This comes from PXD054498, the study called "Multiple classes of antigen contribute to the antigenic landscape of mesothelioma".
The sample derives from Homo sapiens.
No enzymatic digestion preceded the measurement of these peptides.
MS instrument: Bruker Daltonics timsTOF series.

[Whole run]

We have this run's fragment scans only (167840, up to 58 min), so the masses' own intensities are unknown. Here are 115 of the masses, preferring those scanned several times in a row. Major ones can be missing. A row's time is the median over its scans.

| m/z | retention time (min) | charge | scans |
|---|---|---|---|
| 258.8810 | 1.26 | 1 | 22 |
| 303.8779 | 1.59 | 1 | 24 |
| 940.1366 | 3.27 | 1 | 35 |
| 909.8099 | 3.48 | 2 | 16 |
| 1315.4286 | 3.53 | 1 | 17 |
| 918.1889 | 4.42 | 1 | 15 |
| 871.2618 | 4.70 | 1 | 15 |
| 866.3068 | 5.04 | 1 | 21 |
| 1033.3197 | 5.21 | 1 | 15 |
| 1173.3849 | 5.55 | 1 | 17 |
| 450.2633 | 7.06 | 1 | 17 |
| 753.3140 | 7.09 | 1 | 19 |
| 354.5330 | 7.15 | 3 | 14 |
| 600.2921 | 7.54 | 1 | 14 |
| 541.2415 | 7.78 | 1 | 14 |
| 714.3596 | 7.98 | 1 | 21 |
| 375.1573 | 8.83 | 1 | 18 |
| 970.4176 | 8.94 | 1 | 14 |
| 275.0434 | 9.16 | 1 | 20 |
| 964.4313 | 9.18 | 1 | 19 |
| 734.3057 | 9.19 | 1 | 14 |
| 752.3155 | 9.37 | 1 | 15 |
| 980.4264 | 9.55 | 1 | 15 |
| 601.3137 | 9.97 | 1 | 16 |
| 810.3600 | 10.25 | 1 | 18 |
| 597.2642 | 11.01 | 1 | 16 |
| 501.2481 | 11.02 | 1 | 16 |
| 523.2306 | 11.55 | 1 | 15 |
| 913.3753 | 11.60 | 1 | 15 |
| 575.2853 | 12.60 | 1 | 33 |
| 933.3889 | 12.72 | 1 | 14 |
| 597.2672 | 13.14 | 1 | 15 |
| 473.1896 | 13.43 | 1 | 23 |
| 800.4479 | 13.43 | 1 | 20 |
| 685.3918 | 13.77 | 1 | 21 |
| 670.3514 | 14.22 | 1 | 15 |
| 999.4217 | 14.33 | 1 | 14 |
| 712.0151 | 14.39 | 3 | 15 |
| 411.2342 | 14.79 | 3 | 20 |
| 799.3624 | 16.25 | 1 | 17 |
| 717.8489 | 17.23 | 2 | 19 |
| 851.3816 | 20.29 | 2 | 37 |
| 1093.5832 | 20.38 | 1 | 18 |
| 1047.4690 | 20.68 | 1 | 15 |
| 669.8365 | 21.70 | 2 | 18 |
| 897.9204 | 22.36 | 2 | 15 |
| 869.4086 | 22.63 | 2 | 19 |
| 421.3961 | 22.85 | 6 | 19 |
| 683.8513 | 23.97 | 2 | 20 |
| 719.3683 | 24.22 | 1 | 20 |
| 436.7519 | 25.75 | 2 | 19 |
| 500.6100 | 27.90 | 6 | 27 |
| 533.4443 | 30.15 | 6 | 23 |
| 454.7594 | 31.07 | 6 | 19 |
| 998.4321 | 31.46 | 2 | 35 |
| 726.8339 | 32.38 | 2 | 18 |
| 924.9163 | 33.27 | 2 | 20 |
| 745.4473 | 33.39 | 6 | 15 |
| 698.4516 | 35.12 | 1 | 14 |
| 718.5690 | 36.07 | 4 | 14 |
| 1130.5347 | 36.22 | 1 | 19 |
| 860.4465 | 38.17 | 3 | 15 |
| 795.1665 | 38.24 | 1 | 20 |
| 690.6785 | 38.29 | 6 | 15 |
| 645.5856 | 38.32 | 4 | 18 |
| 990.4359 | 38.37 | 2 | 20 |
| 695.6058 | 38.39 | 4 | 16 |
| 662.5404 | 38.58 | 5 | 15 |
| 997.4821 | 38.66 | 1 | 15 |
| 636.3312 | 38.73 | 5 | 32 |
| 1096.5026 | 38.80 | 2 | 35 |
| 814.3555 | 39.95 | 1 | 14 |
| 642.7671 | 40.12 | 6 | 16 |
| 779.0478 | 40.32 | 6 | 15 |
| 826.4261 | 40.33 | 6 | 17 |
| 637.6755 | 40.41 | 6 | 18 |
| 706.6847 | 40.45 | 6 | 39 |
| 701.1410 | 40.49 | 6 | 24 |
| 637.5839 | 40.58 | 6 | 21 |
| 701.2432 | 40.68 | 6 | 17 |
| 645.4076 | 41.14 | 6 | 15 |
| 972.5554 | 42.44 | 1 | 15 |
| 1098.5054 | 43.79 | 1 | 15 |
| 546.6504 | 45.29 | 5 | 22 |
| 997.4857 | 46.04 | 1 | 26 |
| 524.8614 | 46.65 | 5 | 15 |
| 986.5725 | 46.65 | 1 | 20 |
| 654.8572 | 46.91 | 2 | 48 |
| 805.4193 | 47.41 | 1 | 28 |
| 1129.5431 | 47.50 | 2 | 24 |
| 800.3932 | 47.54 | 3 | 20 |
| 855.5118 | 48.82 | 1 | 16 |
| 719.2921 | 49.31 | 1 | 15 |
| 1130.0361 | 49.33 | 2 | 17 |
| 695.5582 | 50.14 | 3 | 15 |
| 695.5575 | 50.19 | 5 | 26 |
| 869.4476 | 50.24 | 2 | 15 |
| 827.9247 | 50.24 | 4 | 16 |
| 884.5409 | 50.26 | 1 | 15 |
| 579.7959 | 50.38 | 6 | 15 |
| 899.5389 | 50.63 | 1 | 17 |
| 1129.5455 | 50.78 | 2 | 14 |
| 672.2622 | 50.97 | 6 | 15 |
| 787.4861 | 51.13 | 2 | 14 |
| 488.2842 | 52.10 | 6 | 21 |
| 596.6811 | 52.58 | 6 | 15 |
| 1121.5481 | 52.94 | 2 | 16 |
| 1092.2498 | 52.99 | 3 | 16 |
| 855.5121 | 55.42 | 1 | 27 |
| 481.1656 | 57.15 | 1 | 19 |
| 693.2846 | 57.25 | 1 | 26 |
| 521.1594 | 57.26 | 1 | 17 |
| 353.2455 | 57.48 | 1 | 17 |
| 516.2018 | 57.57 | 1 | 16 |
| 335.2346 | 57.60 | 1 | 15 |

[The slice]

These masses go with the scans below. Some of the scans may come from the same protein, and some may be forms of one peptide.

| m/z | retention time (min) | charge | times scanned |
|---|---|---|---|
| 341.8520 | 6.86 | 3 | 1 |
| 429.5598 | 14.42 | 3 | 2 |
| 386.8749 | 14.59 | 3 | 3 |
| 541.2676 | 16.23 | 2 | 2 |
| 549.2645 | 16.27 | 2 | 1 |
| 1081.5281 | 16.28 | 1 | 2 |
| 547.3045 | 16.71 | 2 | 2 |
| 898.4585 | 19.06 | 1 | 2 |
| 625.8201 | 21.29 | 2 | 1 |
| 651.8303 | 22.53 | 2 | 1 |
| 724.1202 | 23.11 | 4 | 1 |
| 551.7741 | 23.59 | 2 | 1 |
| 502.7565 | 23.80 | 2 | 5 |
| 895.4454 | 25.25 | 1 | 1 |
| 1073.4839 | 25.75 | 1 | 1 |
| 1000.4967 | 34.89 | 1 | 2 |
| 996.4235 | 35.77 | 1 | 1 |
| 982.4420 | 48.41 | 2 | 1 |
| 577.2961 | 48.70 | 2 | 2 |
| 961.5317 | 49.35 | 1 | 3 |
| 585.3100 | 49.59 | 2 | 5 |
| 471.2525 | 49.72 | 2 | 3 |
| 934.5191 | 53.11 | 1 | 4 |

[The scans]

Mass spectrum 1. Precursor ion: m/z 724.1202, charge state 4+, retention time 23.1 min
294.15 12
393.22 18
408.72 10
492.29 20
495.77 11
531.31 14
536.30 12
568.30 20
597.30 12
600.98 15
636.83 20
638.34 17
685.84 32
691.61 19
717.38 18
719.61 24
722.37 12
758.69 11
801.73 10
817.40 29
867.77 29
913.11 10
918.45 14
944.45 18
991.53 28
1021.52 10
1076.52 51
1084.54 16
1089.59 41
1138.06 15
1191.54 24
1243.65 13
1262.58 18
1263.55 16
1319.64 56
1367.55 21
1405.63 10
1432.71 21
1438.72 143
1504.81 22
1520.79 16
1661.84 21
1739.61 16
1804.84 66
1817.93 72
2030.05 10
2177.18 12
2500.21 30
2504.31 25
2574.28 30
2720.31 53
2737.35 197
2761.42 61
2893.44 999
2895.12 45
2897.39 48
Match: no reliable match

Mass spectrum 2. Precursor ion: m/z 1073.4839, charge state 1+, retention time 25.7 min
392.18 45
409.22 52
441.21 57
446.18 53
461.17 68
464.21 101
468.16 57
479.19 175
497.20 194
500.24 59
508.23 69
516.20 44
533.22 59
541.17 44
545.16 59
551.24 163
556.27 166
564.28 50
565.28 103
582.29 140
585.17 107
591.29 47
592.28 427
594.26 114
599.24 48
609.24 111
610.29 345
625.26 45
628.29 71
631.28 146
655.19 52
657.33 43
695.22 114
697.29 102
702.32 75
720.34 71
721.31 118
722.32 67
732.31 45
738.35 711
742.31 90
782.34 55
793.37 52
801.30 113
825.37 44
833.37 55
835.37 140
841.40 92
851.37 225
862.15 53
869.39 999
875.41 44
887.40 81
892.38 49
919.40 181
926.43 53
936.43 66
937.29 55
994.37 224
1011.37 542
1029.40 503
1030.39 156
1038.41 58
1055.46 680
Match: HTNGSIQMW
ID confidence: 99%
Source protein: BTB/POZ domain-containing protein KCTD3 (KCTD3, Q9Y597)
Identified fragments: 721.31: y6 | 835.37: y7 | 936.43: y8 | 497.20: b5 | 610.29: b6 | 738.35: b7 | 869.39: b8 | 446.18: y3-H2O | 919.40: y8-NH3 | 479.19: b5-H2O | 592.28: b6-H2O | 720.34: b7-H2O | 851.37: b8-H2O | 582.29: a6 | 841.40: a8 | 1055.46: precursor-H2O | 722.32: y6 13C

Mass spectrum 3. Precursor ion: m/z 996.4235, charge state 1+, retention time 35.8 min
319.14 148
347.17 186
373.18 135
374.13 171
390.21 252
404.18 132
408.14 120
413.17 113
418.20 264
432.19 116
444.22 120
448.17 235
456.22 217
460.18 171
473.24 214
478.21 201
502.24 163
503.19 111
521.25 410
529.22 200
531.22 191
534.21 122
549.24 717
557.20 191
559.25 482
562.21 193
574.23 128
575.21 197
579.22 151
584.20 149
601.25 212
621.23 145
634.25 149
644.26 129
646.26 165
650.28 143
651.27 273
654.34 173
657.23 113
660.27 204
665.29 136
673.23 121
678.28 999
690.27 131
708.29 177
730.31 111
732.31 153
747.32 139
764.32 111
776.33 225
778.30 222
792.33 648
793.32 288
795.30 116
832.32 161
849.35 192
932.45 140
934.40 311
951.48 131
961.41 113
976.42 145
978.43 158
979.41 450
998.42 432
Match: FAAGAMENW
ID confidence: 99%
Source protein: Puromycin-sensitive aminopeptidase-like protein (NPEPPSL1, A6NEC2) (or a close relative)
Identified fragments: 319.14: y2 | 448.17: y3 | 579.22: y4 | 778.30: y7 | 849.35: y8 | 347.17: b4 | 418.20: b5 | 549.24: b6 | 678.28: b7 | 792.33: b8 | 690.27: y6-NH3 | 832.32: y8-NH3 | 531.22: b6-H2O | 660.27: b7-H2O | 390.21: a5 | 521.25: a6 | 650.28: a7 | 764.32: a8 | 978.43: precursor-H2O | 979.41: precursor-NH3

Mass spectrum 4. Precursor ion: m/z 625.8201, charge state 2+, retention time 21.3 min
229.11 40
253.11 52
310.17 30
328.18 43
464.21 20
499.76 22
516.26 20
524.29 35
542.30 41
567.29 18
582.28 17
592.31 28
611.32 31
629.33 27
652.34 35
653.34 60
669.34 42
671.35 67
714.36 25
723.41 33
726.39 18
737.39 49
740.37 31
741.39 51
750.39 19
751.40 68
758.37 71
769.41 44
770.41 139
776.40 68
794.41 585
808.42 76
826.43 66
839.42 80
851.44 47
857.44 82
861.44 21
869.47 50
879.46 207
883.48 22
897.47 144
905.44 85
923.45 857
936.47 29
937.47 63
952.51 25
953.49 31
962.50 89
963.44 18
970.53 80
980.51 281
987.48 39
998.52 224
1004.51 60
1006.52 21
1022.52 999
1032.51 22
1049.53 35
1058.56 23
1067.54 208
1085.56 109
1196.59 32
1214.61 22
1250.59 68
Match: EVVEGRVGATSF
ID confidence: 99%
Source protein: Complement C1s subcomponent (C1S, P09871)
Identified fragments: 253.11: y2 | 737.39: y7 | 794.41: y8 | 923.45: y9 | 1022.52: y10 | 229.11: b2 | 328.18: b3 | 769.41: b7 | 826.43: b8 | 897.47: b9 | 998.52: b10 | 499.76: b10^2+ | 1085.56: b11 | 464.21: y5-H2O | 776.40: y8-H2O | 905.44: y9-H2O | 1004.51: y10-H2O | 310.17: b3-H2O | 652.34: b6-H2O | 653.34: b6-NH3 | 751.40: b7-H2O | 808.42: b8-H2O | 879.46: b9-H2O | 980.51: b10-H2O | 1067.54: b11-H2O | 869.47: a9 | 970.53: a10

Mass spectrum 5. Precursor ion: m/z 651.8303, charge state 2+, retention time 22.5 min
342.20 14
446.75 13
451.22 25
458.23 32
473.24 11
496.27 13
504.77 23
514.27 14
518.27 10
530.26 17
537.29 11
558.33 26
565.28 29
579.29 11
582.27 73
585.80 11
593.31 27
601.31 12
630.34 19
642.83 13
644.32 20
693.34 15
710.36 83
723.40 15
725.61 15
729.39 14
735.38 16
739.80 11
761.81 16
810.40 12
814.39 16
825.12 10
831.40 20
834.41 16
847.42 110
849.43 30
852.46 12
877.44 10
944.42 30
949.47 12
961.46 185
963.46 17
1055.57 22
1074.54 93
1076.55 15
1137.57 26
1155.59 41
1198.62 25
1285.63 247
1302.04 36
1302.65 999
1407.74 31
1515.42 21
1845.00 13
Match: DILNHKMREF
ID confidence: 99%
Source protein: Bleomycin hydrolase (BLMH, Q13867)
Identified fragments: 451.22: y3 | 582.27: y4 | 710.36: y5 | 847.42: y6 | 961.46: y7 | 1074.54: y8 | 342.20: b3 | 593.31: b5 | 852.46: b7 | 504.77: b8^2+ | 1137.57: b9 | 693.34: y5-NH3 | 944.42: y7-NH3 | 585.80: y9-NH3^2+ | 834.41: b7-H2O | 496.27: b8-NH3^2+ | 642.83: precursor-H2O^2+ | 1302.65: precursor

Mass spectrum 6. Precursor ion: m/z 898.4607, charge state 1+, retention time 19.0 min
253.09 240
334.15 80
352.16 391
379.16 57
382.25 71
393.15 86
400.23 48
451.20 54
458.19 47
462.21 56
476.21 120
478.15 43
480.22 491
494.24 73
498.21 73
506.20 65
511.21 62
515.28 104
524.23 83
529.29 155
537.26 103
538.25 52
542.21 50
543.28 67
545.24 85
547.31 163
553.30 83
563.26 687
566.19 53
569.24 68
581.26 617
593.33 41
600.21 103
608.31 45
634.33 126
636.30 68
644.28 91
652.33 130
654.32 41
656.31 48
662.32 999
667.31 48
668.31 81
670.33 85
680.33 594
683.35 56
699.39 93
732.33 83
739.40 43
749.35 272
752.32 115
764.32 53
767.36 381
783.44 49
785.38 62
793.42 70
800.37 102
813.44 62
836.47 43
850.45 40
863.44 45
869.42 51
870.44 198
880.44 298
Match: DHVQTVSL
ID confidence: 99%
Source protein: Mitochondrial tRNA methylthiotransferase CDK5RAP1 (CDK5RAP1, Q96SZ6)
Identified fragments: 547.31: y5 | 783.44: y7 | 253.09: b2 | 352.16: b3 | 480.22: b4 | 581.26: b5 | 680.33: b6 | 767.36: b7 | 529.29: y5-H2O | 462.21: b4-H2O | 563.26: b5-H2O | 662.32: b6-H2O | 749.35: b7-H2O | 652.33: a6 | 880.44: precursor-H2O

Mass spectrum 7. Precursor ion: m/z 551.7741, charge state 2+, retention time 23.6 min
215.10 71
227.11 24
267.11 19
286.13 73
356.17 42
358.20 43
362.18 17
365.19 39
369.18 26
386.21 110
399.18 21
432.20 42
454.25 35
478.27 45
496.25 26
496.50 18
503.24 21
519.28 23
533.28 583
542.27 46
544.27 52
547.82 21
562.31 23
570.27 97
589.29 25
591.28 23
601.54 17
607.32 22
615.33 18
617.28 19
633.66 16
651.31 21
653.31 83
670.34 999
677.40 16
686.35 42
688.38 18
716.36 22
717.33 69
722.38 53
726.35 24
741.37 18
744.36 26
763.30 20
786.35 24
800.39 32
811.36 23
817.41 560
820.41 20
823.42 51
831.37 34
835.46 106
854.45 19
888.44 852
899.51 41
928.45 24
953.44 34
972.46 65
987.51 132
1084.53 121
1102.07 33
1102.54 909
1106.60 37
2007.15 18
Match: DVAFHFNPR
ID confidence: 99%
Source protein: Galectin-3 (LGALS3, P17931) (or a close relative)
Identified fragments: 386.21: y3 | 533.28: y4 | 670.34: y5 | 817.41: y6 | 888.44: y7 | 987.51: y8 | 215.10: b2 | 286.13: b3 | 570.27: b5 | 717.33: b6 | 831.37: b7 | 369.18: y3-NH3 | 653.31: y5-NH3 | 800.39: y6-NH3 | 542.27: a5 | 1102.54: precursor | 356.17: int AFH | 399.18: int HFN | 432.20: int FHF | 503.24: int AFHF
Looks chimeric with: EHINLHPEL, 2+, precursor 551.28. Ions: 358.20: y3 | 607.32: b5 | 722.38: y6 | 744.36: b6 | 835.46: y7

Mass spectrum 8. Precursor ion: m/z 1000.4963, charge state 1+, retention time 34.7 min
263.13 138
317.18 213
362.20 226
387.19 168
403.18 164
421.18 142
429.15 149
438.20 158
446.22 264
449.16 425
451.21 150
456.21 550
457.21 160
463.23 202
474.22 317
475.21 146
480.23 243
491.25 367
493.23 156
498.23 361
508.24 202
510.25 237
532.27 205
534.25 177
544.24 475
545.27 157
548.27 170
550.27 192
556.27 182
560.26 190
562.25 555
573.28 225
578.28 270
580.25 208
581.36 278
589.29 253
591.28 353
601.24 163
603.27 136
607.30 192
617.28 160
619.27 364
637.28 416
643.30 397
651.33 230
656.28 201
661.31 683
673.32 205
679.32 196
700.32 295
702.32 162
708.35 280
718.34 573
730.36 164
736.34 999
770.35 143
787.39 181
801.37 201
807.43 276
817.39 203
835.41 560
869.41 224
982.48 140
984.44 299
Match: YVVESTGVF
ID confidence: 99%
Source protein: Glyceraldehyde-3-phosphate dehydrogenase (GAPDH, P04406)
Identified fragments: 510.25: y5 | 263.13: b2 | 362.20: b3 | 491.25: b4 | 578.28: b5 | 679.32: b6 | 736.34: b7 | 835.41: b8 | 560.26: b5-H2O | 661.31: b6-H2O | 718.34: b7-H2O | 817.39: b8-H2O | 550.27: a5 | 651.33: a6 | 708.35: a7 | 982.48: precursor-H2O

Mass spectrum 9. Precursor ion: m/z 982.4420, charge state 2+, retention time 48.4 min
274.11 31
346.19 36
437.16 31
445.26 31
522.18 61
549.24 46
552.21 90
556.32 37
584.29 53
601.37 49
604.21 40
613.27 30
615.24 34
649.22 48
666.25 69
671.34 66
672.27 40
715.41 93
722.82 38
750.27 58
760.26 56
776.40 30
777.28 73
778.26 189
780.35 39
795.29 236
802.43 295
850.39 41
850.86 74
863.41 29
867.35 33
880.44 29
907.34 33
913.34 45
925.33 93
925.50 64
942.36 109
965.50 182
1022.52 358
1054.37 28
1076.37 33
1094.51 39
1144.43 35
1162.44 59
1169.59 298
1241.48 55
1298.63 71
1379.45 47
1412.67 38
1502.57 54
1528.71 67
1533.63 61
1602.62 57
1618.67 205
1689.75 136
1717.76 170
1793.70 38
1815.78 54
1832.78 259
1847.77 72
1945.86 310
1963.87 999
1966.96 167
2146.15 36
Match: SWYDNEFGYSNRVVDL
ID confidence: 99%
Source protein: Glyceraldehyde-3-phosphate dehydrogenase (GAPDH, P04406)
Identified fragments: 346.19: y3 | 445.26: y4 | 601.37: y5 | 715.41: y6 | 802.43: y7 | 965.50: y8 | 1022.52: y9 | 1169.59: y10 | 1298.63: y11 | 1412.67: y12 | 274.11: b2 | 552.21: b4 | 666.25: b5 | 795.29: b6 | 942.36: b7 | 1162.44: b9 | 1618.67: b13 | 1717.76: b14 | 1832.78: b15 | 649.22: b5-NH3 | 777.28: b6-H2O | 778.26: b6-NH3 | 925.33: b7-NH3 | 1144.43: b9-H2O | 1502.57: b12-NH3 | 850.86: b14-NH3^2+ | 1689.75: a14 | 1963.87: precursor | 522.18: int YDNE

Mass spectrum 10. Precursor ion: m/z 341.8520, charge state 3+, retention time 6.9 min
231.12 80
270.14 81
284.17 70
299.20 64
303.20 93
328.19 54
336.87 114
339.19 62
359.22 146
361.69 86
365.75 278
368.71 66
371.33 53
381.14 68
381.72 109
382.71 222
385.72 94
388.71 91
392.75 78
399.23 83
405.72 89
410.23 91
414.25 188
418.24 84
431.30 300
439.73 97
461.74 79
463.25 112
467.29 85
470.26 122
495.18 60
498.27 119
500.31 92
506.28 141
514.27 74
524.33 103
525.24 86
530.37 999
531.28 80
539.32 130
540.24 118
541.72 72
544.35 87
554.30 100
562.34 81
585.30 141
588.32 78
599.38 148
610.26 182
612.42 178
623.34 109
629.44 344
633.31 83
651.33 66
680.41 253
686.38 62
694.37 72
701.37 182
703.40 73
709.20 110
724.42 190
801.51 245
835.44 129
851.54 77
Match: unknown

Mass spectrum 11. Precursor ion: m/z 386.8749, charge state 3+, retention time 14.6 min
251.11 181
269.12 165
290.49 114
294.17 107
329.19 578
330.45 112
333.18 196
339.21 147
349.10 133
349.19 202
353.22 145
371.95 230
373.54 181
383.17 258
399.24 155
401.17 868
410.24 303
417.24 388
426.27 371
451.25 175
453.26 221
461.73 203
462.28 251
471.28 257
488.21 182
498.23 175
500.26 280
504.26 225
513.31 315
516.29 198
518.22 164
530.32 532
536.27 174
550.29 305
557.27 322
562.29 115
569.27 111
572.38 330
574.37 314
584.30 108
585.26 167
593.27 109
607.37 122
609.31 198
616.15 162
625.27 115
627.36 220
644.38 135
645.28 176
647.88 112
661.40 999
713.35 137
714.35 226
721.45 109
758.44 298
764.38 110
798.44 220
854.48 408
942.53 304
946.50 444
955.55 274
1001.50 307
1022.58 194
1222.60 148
Match: ERDPSKIKW
ID confidence: 98%
Source protein: Glyceraldehyde-3-phosphate dehydrogenase (GAPDH, P04406)
Identified fragments: 333.18: y2 | 574.37: y4 | 661.40: y5 | 758.44: y6 | 401.17: b3 | 498.23: b4 | 585.26: b5 | 713.35: b6 | 644.38: y5-NH3 | 269.12: b2-NH3 | 383.17: b3-H2O | 426.27: int PSKI

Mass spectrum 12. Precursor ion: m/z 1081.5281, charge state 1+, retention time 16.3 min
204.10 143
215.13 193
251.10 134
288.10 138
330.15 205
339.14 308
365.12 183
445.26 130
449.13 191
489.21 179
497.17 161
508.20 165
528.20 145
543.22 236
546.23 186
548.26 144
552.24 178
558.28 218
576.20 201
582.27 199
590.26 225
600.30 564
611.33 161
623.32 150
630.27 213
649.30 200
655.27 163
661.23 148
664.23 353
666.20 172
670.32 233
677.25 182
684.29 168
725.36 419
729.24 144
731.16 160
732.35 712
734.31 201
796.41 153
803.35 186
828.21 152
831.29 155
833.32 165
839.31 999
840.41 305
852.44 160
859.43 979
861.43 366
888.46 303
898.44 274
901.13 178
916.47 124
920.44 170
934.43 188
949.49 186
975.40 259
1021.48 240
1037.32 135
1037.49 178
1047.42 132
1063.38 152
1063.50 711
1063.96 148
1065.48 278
Match: ELNDKMKGF
ID confidence: 99%
Source protein: Puromycin-sensitive aminopeptidase-like protein (NPEPPSL1, A6NEC2) (or a close relative)
Identified fragments: 725.36: y6 | 600.30: b5 | 859.43: b7 | 916.47: b8 | 582.27: b5-H2O | 898.44: b8-H2O | 215.13: a2 | 888.46: a8 | 1063.50: precursor-H2O | 445.26: int KMKG | 489.21: int NDKM

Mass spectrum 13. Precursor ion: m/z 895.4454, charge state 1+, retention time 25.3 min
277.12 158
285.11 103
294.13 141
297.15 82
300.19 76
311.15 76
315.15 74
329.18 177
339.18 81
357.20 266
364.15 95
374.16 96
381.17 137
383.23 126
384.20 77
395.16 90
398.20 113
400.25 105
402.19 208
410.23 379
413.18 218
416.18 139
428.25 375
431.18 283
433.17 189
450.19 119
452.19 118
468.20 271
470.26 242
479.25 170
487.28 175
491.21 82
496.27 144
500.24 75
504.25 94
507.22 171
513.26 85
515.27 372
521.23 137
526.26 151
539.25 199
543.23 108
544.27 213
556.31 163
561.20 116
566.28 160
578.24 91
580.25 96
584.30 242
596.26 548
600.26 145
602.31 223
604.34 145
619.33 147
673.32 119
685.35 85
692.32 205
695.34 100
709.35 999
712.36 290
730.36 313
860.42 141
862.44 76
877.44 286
Match: SVIGASSQF
ID confidence: 99%
Source protein: Phosducin-like protein (PDCL, Q13371)
Identified fragments: 294.13: y2 | 381.17: y3 | 468.20: y4 | 539.25: y5 | 596.26: y6 | 709.35: y7 | 300.19: b3 | 357.20: b4 | 428.25: b5 | 515.27: b6 | 602.31: b7 | 730.36: b8 | 450.19: y4-H2O | 521.23: y5-H2O | 578.24: y6-H2O | 692.32: y7-NH3 | 410.23: b5-H2O | 584.30: b7-H2O | 712.36: b8-H2O | 400.25: a5 | 487.28: a6 | 877.44: precursor-H2O | 329.18: int IGAS | 374.16: int ASSQ

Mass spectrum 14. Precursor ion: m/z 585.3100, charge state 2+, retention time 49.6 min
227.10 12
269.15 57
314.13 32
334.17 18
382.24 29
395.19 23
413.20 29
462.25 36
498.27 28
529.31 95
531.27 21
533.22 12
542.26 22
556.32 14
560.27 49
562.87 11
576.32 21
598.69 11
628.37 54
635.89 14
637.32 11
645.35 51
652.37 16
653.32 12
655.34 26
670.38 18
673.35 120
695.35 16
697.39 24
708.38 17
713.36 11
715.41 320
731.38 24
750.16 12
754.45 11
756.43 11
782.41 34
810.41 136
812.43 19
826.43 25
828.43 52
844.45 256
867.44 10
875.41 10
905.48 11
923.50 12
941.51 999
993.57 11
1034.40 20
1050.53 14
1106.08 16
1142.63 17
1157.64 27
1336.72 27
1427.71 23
Match: EVPESVFLHL
ID confidence: 99%
Source protein: Tumor necrosis factor alpha-induced protein 2 (TNFAIP2, Q03169)
Identified fragments: 269.15: y2 | 382.24: y3 | 529.31: y4 | 628.37: y5 | 715.41: y6 | 844.45: y7 | 941.51: y8 | 542.26: b5 | 697.39: y6-H2O | 826.43: y7-H2O | 923.50: y8-H2O | 462.25: y8-H2O^2+ | 576.32: precursor-H2O^2+ | 227.10: int PE | 314.13: int PES | 334.17: int SVF | 413.20: int VPES | 560.27: int PESVF | 673.35: int PESVFL

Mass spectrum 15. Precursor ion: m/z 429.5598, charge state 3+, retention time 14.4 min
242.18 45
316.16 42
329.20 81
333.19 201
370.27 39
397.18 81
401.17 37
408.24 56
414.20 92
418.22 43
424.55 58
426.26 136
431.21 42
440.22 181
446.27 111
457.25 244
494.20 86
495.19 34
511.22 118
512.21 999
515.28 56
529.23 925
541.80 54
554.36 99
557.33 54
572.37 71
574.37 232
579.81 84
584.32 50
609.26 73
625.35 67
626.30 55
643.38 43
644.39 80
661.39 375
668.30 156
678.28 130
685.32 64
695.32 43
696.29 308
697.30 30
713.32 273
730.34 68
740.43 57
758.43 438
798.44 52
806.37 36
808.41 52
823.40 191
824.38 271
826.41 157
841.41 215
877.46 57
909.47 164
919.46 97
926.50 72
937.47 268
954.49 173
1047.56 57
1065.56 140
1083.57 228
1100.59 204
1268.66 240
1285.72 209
Against scan 11, the neutral mass is about 128.05 Da heavier. The peaks in common include scan 11's y2, y4, y5 and y6. Moved by the same mass: scan 11's b3 to 529.23 (b4 here), b5 to 713.32 (b6 here), b6 to 841.41 (b7 here).
Match: QERDPSKIKW
ID confidence: 99%
Source protein: Glyceraldehyde-3-phosphate dehydrogenase (GAPDH, P04406)
Identified fragments: 333.19: y2 | 446.27: y3 | 574.37: y4 | 661.39: y5 | 758.43: y6 | 515.28: y8^2+ | 579.81: y9^2+ | 414.20: b3 | 529.23: b4 | 626.30: b5 | 713.32: b6 | 841.41: b7 | 954.49: b8 | 541.80: b9^2+ | 316.16: y2-NH3 | 557.33: y4-NH3 | 643.38: y5-H2O | 644.39: y5-NH3 | 740.43: y6-H2O | 397.18: b3-NH3 | 511.22: b4-H2O | 512.21: b4-NH3 | 609.26: b5-NH3 | 695.32: b6-H2O | 696.29: b6-NH3 | 823.40: b7-H2O | 824.38: b7-NH3 | 937.47: b8-NH3 | 1065.56: b9-NH3 | 685.32: a6 | 926.50: a8 | 242.18: int KI | 370.27: int KIK | 401.17: int ERD | 426.26: int PSKI | 554.36: int PSKIK | 697.30: b6-NH3 13C

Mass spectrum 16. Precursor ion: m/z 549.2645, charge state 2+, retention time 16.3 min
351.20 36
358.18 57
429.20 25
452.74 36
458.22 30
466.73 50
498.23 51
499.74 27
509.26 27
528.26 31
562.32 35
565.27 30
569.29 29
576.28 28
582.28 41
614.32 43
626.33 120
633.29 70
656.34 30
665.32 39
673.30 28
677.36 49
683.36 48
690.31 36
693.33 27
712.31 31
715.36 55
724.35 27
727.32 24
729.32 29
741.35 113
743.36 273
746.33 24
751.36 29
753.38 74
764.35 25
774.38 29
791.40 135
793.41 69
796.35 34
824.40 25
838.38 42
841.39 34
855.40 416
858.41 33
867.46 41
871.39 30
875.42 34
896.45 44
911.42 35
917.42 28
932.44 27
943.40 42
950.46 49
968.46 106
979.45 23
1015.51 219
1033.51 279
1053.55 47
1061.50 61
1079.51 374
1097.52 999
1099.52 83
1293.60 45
Compared with scan 12, this peptide measures about 15.99 Da heavier. Shifted by that mass: scan 12's b7 to 875.42, b8 to 932.44, y6 to 741.35.
Match: ELNDKM[Oxidation]KGF
ID confidence: 99%
Source protein: Puromycin-sensitive aminopeptidase-like protein (NPEPPSL1, A6NEC2) (or a close relative)
Identified fragments: 351.20: y3 | 498.23: y4 | 626.33: y5 | 741.35: y6 | 855.40: y7 | 875.42: b7 | 932.44: b8 | 466.73: b8^2+ | 677.36: y6-CH4SO | 791.40: y7-CH4SO | 838.38: y7-NH3 | 950.46: y8-H2O | 582.28: b5-H2O | 729.32: b6-H2O | 1097.52: precursor

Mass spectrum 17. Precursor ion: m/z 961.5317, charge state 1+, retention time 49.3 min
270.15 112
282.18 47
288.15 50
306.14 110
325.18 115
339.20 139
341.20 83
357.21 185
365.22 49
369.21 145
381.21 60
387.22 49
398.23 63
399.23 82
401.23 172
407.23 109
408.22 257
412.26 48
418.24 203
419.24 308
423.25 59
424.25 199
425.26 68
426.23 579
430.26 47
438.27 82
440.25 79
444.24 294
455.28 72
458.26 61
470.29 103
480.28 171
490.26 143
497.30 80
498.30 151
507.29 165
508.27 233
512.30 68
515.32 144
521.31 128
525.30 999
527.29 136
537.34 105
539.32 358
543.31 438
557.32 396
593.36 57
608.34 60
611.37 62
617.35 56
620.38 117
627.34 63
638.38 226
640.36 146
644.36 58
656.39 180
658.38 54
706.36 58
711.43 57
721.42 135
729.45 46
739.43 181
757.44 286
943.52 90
Match: GVVTSVITW
ID confidence: 90%
Next best: LGSVSLVTW (prob. 5%)
More than one sequence is compatible with the scan.
Source protein: C-C chemokine receptor type 2 (CCR2, P41597) (or a close relative)
Identified fragments (first sequence): 306.14: y2 | 419.24: y3 | 706.36: y6 | 357.21: b4 | 444.24: b5 | 543.31: b6 | 656.39: b7 | 757.44: b8 | 339.20: b4-H2O | 426.23: b5-H2O | 525.30: b6-H2O | 638.38: b7-H2O | 739.43: b8-H2O | 515.32: a6 | 729.45: a8 | 943.52: precursor-H2O | 270.15: int VTS-H2O | 288.15: int VTS | 387.22: int VVTS | 401.23: int TSVI

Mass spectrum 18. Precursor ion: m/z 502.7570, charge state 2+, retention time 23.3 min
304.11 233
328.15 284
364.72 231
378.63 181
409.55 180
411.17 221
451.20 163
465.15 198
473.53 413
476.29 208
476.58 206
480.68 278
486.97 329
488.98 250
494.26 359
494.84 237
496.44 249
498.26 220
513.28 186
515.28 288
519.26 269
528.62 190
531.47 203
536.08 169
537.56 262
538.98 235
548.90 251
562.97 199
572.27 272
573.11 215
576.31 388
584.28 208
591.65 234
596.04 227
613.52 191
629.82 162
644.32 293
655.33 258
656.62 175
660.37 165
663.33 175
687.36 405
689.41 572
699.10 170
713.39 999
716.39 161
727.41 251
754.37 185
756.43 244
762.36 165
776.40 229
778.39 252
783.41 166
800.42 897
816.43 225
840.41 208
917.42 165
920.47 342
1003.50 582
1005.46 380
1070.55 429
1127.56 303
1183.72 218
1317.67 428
Match: FGSLGLQPW
ID confidence: 50%
Next best: GFSRAAALDP (prob. 25%)
More than one sequence is compatible with the scan.
Source protein: Inhibitor of growth protein 1 (ING1, Q9UK53), if the peptide is right
Identified fragments (first sequence): 713.39: y6 | 800.42: b8 | 840.41: y8-NH3 | 783.41: b8-NH3 | 494.26: precursor-NH3^2+

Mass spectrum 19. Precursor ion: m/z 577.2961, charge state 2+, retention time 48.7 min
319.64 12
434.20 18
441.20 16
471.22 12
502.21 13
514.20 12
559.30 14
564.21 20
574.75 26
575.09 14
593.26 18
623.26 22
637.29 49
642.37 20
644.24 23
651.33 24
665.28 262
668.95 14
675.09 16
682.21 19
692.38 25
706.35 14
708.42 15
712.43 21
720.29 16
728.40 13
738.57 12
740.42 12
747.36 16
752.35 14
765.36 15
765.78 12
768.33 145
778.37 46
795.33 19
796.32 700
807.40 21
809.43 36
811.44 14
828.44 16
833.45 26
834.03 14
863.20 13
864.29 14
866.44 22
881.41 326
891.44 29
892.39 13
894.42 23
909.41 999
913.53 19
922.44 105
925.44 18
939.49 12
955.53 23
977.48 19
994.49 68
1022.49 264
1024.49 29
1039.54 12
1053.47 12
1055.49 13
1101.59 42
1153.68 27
Match: ERDTYMLLL
ID confidence: 99%
Source protein: Tumor necrosis factor alpha-induced protein 2 (TNFAIP2, Q03169)
Identified fragments: 665.28: b5 | 796.32: b6 | 909.41: b7 | 1022.49: b8 | 892.39: b7-NH3 | 637.29: a5 | 768.33: a6 | 881.41: a7 | 994.49: a8
Looks chimeric with: TMDDFRWAL, 2+, precursor 577.76. Ions: 692.38: y5 | 807.40: y6 | 922.44: y7 | 1053.47: y8

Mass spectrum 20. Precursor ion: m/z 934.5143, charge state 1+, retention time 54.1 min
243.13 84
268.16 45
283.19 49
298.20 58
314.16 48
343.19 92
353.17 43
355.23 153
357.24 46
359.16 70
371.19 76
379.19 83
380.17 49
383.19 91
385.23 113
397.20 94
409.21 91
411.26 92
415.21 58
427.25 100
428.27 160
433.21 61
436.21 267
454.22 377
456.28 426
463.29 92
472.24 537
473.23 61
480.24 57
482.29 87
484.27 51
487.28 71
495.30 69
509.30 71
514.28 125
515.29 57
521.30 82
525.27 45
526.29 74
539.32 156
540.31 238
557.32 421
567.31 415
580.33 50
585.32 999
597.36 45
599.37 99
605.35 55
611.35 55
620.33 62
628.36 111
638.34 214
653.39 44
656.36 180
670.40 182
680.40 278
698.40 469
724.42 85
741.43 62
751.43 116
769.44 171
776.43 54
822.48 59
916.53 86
Match: ELATGILAF
ID confidence: 95%
Source protein: Tetraspanin-17 (TSPAN17, Q96FV3)
Identified fragments: 463.29: y4 | 243.13: b2 | 415.21: b4 | 472.24: b5 | 585.32: b6 | 698.40: b7 | 769.44: b8 | 397.20: b4-H2O | 454.22: b5-H2O | 567.31: b6-H2O | 680.40: b7-H2O | 751.43: b8-H2O | 557.32: a6 | 670.40: a7 | 741.43: a8 | 343.19: int LATG | 355.23: int GILA

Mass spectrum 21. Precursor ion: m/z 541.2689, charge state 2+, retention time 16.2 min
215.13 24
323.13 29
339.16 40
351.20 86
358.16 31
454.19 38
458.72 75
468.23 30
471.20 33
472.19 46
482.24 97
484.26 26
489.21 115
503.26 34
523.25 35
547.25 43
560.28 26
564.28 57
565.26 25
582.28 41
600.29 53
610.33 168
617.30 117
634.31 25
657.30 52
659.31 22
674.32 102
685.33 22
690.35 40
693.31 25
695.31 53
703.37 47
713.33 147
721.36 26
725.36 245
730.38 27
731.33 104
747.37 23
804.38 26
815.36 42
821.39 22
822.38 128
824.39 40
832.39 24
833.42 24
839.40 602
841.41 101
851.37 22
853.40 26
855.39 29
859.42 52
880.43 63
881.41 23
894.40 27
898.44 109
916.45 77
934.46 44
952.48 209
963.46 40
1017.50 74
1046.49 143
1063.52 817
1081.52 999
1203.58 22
Same neutral mass as scan 12, in a different charge state and at about the same time. Recurring here: scan 12's b5, b7, b8 and y6.
Match: ELNDKMKGF
ID confidence: 99%
Source protein: Puromycin-sensitive aminopeptidase-like protein (NPEPPSL1, A6NEC2) (or a close relative)
Identified fragments: 351.20: y3 | 482.24: y4 | 610.33: y5 | 725.36: y6 | 839.40: y7 | 952.48: y8 | 472.19: b4 | 600.29: b5 | 731.33: b6 | 859.42: b7 | 916.45: b8 | 458.72: b8^2+ | 821.39: y7-H2O | 822.38: y7-NH3 | 934.46: y8-H2O | 468.23: y8-NH3^2+ | 339.16: b3-H2O | 454.19: b4-H2O | 582.28: b5-H2O | 713.33: b6-H2O | 841.41: b7-H2O | 898.44: b8-H2O | 215.13: a2 | 1081.52: precursor | 358.16: int NDK | 489.21: int NDKM | 503.26: int DKMK

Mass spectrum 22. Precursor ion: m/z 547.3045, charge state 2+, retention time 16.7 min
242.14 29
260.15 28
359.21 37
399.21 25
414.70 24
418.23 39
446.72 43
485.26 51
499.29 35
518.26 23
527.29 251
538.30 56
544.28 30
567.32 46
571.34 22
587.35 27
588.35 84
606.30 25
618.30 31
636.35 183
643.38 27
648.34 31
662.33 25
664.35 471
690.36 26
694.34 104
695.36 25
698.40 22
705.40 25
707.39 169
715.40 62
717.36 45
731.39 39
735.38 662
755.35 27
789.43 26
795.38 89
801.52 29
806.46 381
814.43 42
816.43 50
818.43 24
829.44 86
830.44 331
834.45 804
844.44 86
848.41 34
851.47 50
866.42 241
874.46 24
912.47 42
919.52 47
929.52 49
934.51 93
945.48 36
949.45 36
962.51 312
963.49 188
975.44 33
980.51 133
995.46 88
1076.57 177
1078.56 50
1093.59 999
Match: ERIQHAVQL
ID confidence: 99%
Source protein: Cysteine--tRNA ligase, cytoplasmic (CARS1, P49589)
Identified fragments: 260.15: y2 | 567.32: y5 | 527.29: b4 | 664.35: b5 | 735.38: b6 | 834.45: b7 | 962.51: b8 | 242.14: y2-H2O | 717.36: b6-H2O | 816.43: b7-H2O | 945.48: b8-NH3 | 499.29: a4 | 636.35: a5 | 707.39: a6 | 806.46: a7 | 934.51: a8 | 538.30: precursor-H2O^2+ | 1093.59: precursor

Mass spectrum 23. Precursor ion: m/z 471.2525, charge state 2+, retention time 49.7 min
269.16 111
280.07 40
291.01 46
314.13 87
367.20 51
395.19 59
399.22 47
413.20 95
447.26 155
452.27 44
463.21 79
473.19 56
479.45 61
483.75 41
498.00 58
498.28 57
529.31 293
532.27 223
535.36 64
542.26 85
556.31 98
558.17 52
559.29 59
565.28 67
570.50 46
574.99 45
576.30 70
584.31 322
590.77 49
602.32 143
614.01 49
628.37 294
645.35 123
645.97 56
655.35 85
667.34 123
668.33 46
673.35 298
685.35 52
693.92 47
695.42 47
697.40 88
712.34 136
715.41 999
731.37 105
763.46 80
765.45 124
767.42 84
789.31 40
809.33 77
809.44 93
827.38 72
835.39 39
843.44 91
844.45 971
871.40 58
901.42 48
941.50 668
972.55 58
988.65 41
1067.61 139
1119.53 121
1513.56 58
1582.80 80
Relative to scan 14, this peptide measures about 228.11 Da lighter. The peaks in common include that scan's y2, y4, y5, y6 and y7.
Match: PESVFLHL
ID confidence: 90%
Source protein: Tumor necrosis factor alpha-induced protein 2 (TNFAIP2, Q03169)
Identified fragments: 269.16: y2 | 529.31: y4 | 628.37: y5 | 715.41: y6 | 844.45: y7 | 314.13: b3 | 413.20: b4 | 673.35: b6 | 697.40: y6-H2O | 395.19: b4-H2O | 542.26: b5-H2O | 655.35: b6-H2O | 645.35: a6 | 941.50: precursor | 447.26: int SVFL | 463.21: int ESVF

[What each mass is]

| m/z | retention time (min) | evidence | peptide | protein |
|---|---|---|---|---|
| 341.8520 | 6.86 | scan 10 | unknown | - |
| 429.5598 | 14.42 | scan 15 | QERDPSKIKW | GAPDH |
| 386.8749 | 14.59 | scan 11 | ERDPSKIKW | GAPDH |
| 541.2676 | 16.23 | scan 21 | ELNDKMKGF | NPEPPSL1 (or a close relative) |
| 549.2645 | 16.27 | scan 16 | ELNDKM[Oxidation]KGF | NPEPPSL1 (or a close relative) |
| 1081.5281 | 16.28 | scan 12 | ELNDKMKGF | NPEPPSL1 (or a close relative) |
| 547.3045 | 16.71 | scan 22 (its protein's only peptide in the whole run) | ERIQHAVQL | CARS1 (rests on one peptide) |
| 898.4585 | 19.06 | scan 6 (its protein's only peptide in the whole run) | DHVQTVSL | CDK5RAP1 (rests on one peptide) |
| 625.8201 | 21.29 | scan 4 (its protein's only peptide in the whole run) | EVVEGRVGATSF | C1S (rests on one peptide) |
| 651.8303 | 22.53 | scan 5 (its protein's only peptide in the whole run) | DILNHKMREF | BLMH (rests on one peptide) |
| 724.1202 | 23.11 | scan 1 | unknown | - |
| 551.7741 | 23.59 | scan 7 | DVAFHFNPR | LGALS3 (or a close relative) |
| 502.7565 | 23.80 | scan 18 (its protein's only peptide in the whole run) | FGSLGLQPW (uncertain) | ING1, if the peptide is right (rests on one peptide) |
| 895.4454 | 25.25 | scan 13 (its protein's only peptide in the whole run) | SVIGASSQF | PDCL (rests on one peptide) |
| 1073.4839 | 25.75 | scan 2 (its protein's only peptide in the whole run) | HTNGSIQMW | KCTD3 (rests on one peptide) |
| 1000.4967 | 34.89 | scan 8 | YVVESTGVF | GAPDH |
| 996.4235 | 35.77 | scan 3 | FAAGAMENW | NPEPPSL1 (or a close relative) |
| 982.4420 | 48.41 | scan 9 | SWYDNEFGYSNRVVDL | GAPDH |
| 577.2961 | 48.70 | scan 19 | ERDTYMLLL | TNFAIP2 |
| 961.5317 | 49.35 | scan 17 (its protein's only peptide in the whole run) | GVVTSVITW | CCR2 (or a close relative) (rests on one peptide) |
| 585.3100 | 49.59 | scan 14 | EVPESVFLHL | TNFAIP2 |
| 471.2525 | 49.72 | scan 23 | PESVFLHL | TNFAIP2 |
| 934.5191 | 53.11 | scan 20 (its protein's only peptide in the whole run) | ELATGILAF | TSPAN17 (rests on one peptide) |

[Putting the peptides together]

- Scans 3, 12, 16 and 21: 2 peptides of Puromycin-sensitive aminopeptidase-like protein (NPEPPSL1, A6NEC2). These scans cover residues 151-159 and 313-321 of its 478 residues. Each could also come from a close relative.
- Scans 8, 9, 11 and 15: 4 peptides of Glyceraldehyde-3-phosphate dehydrogenase (GAPDH, P04406). These scans cover residues 78-87, 94-102 and 312-327 of its 335 residues.
- Scans 14, 19 and 23: 3 peptides of Tumor necrosis factor alpha-induced protein 2 (TNFAIP2, Q03169). These scans cover residues 211-220 and 271-279 of its 654 residues.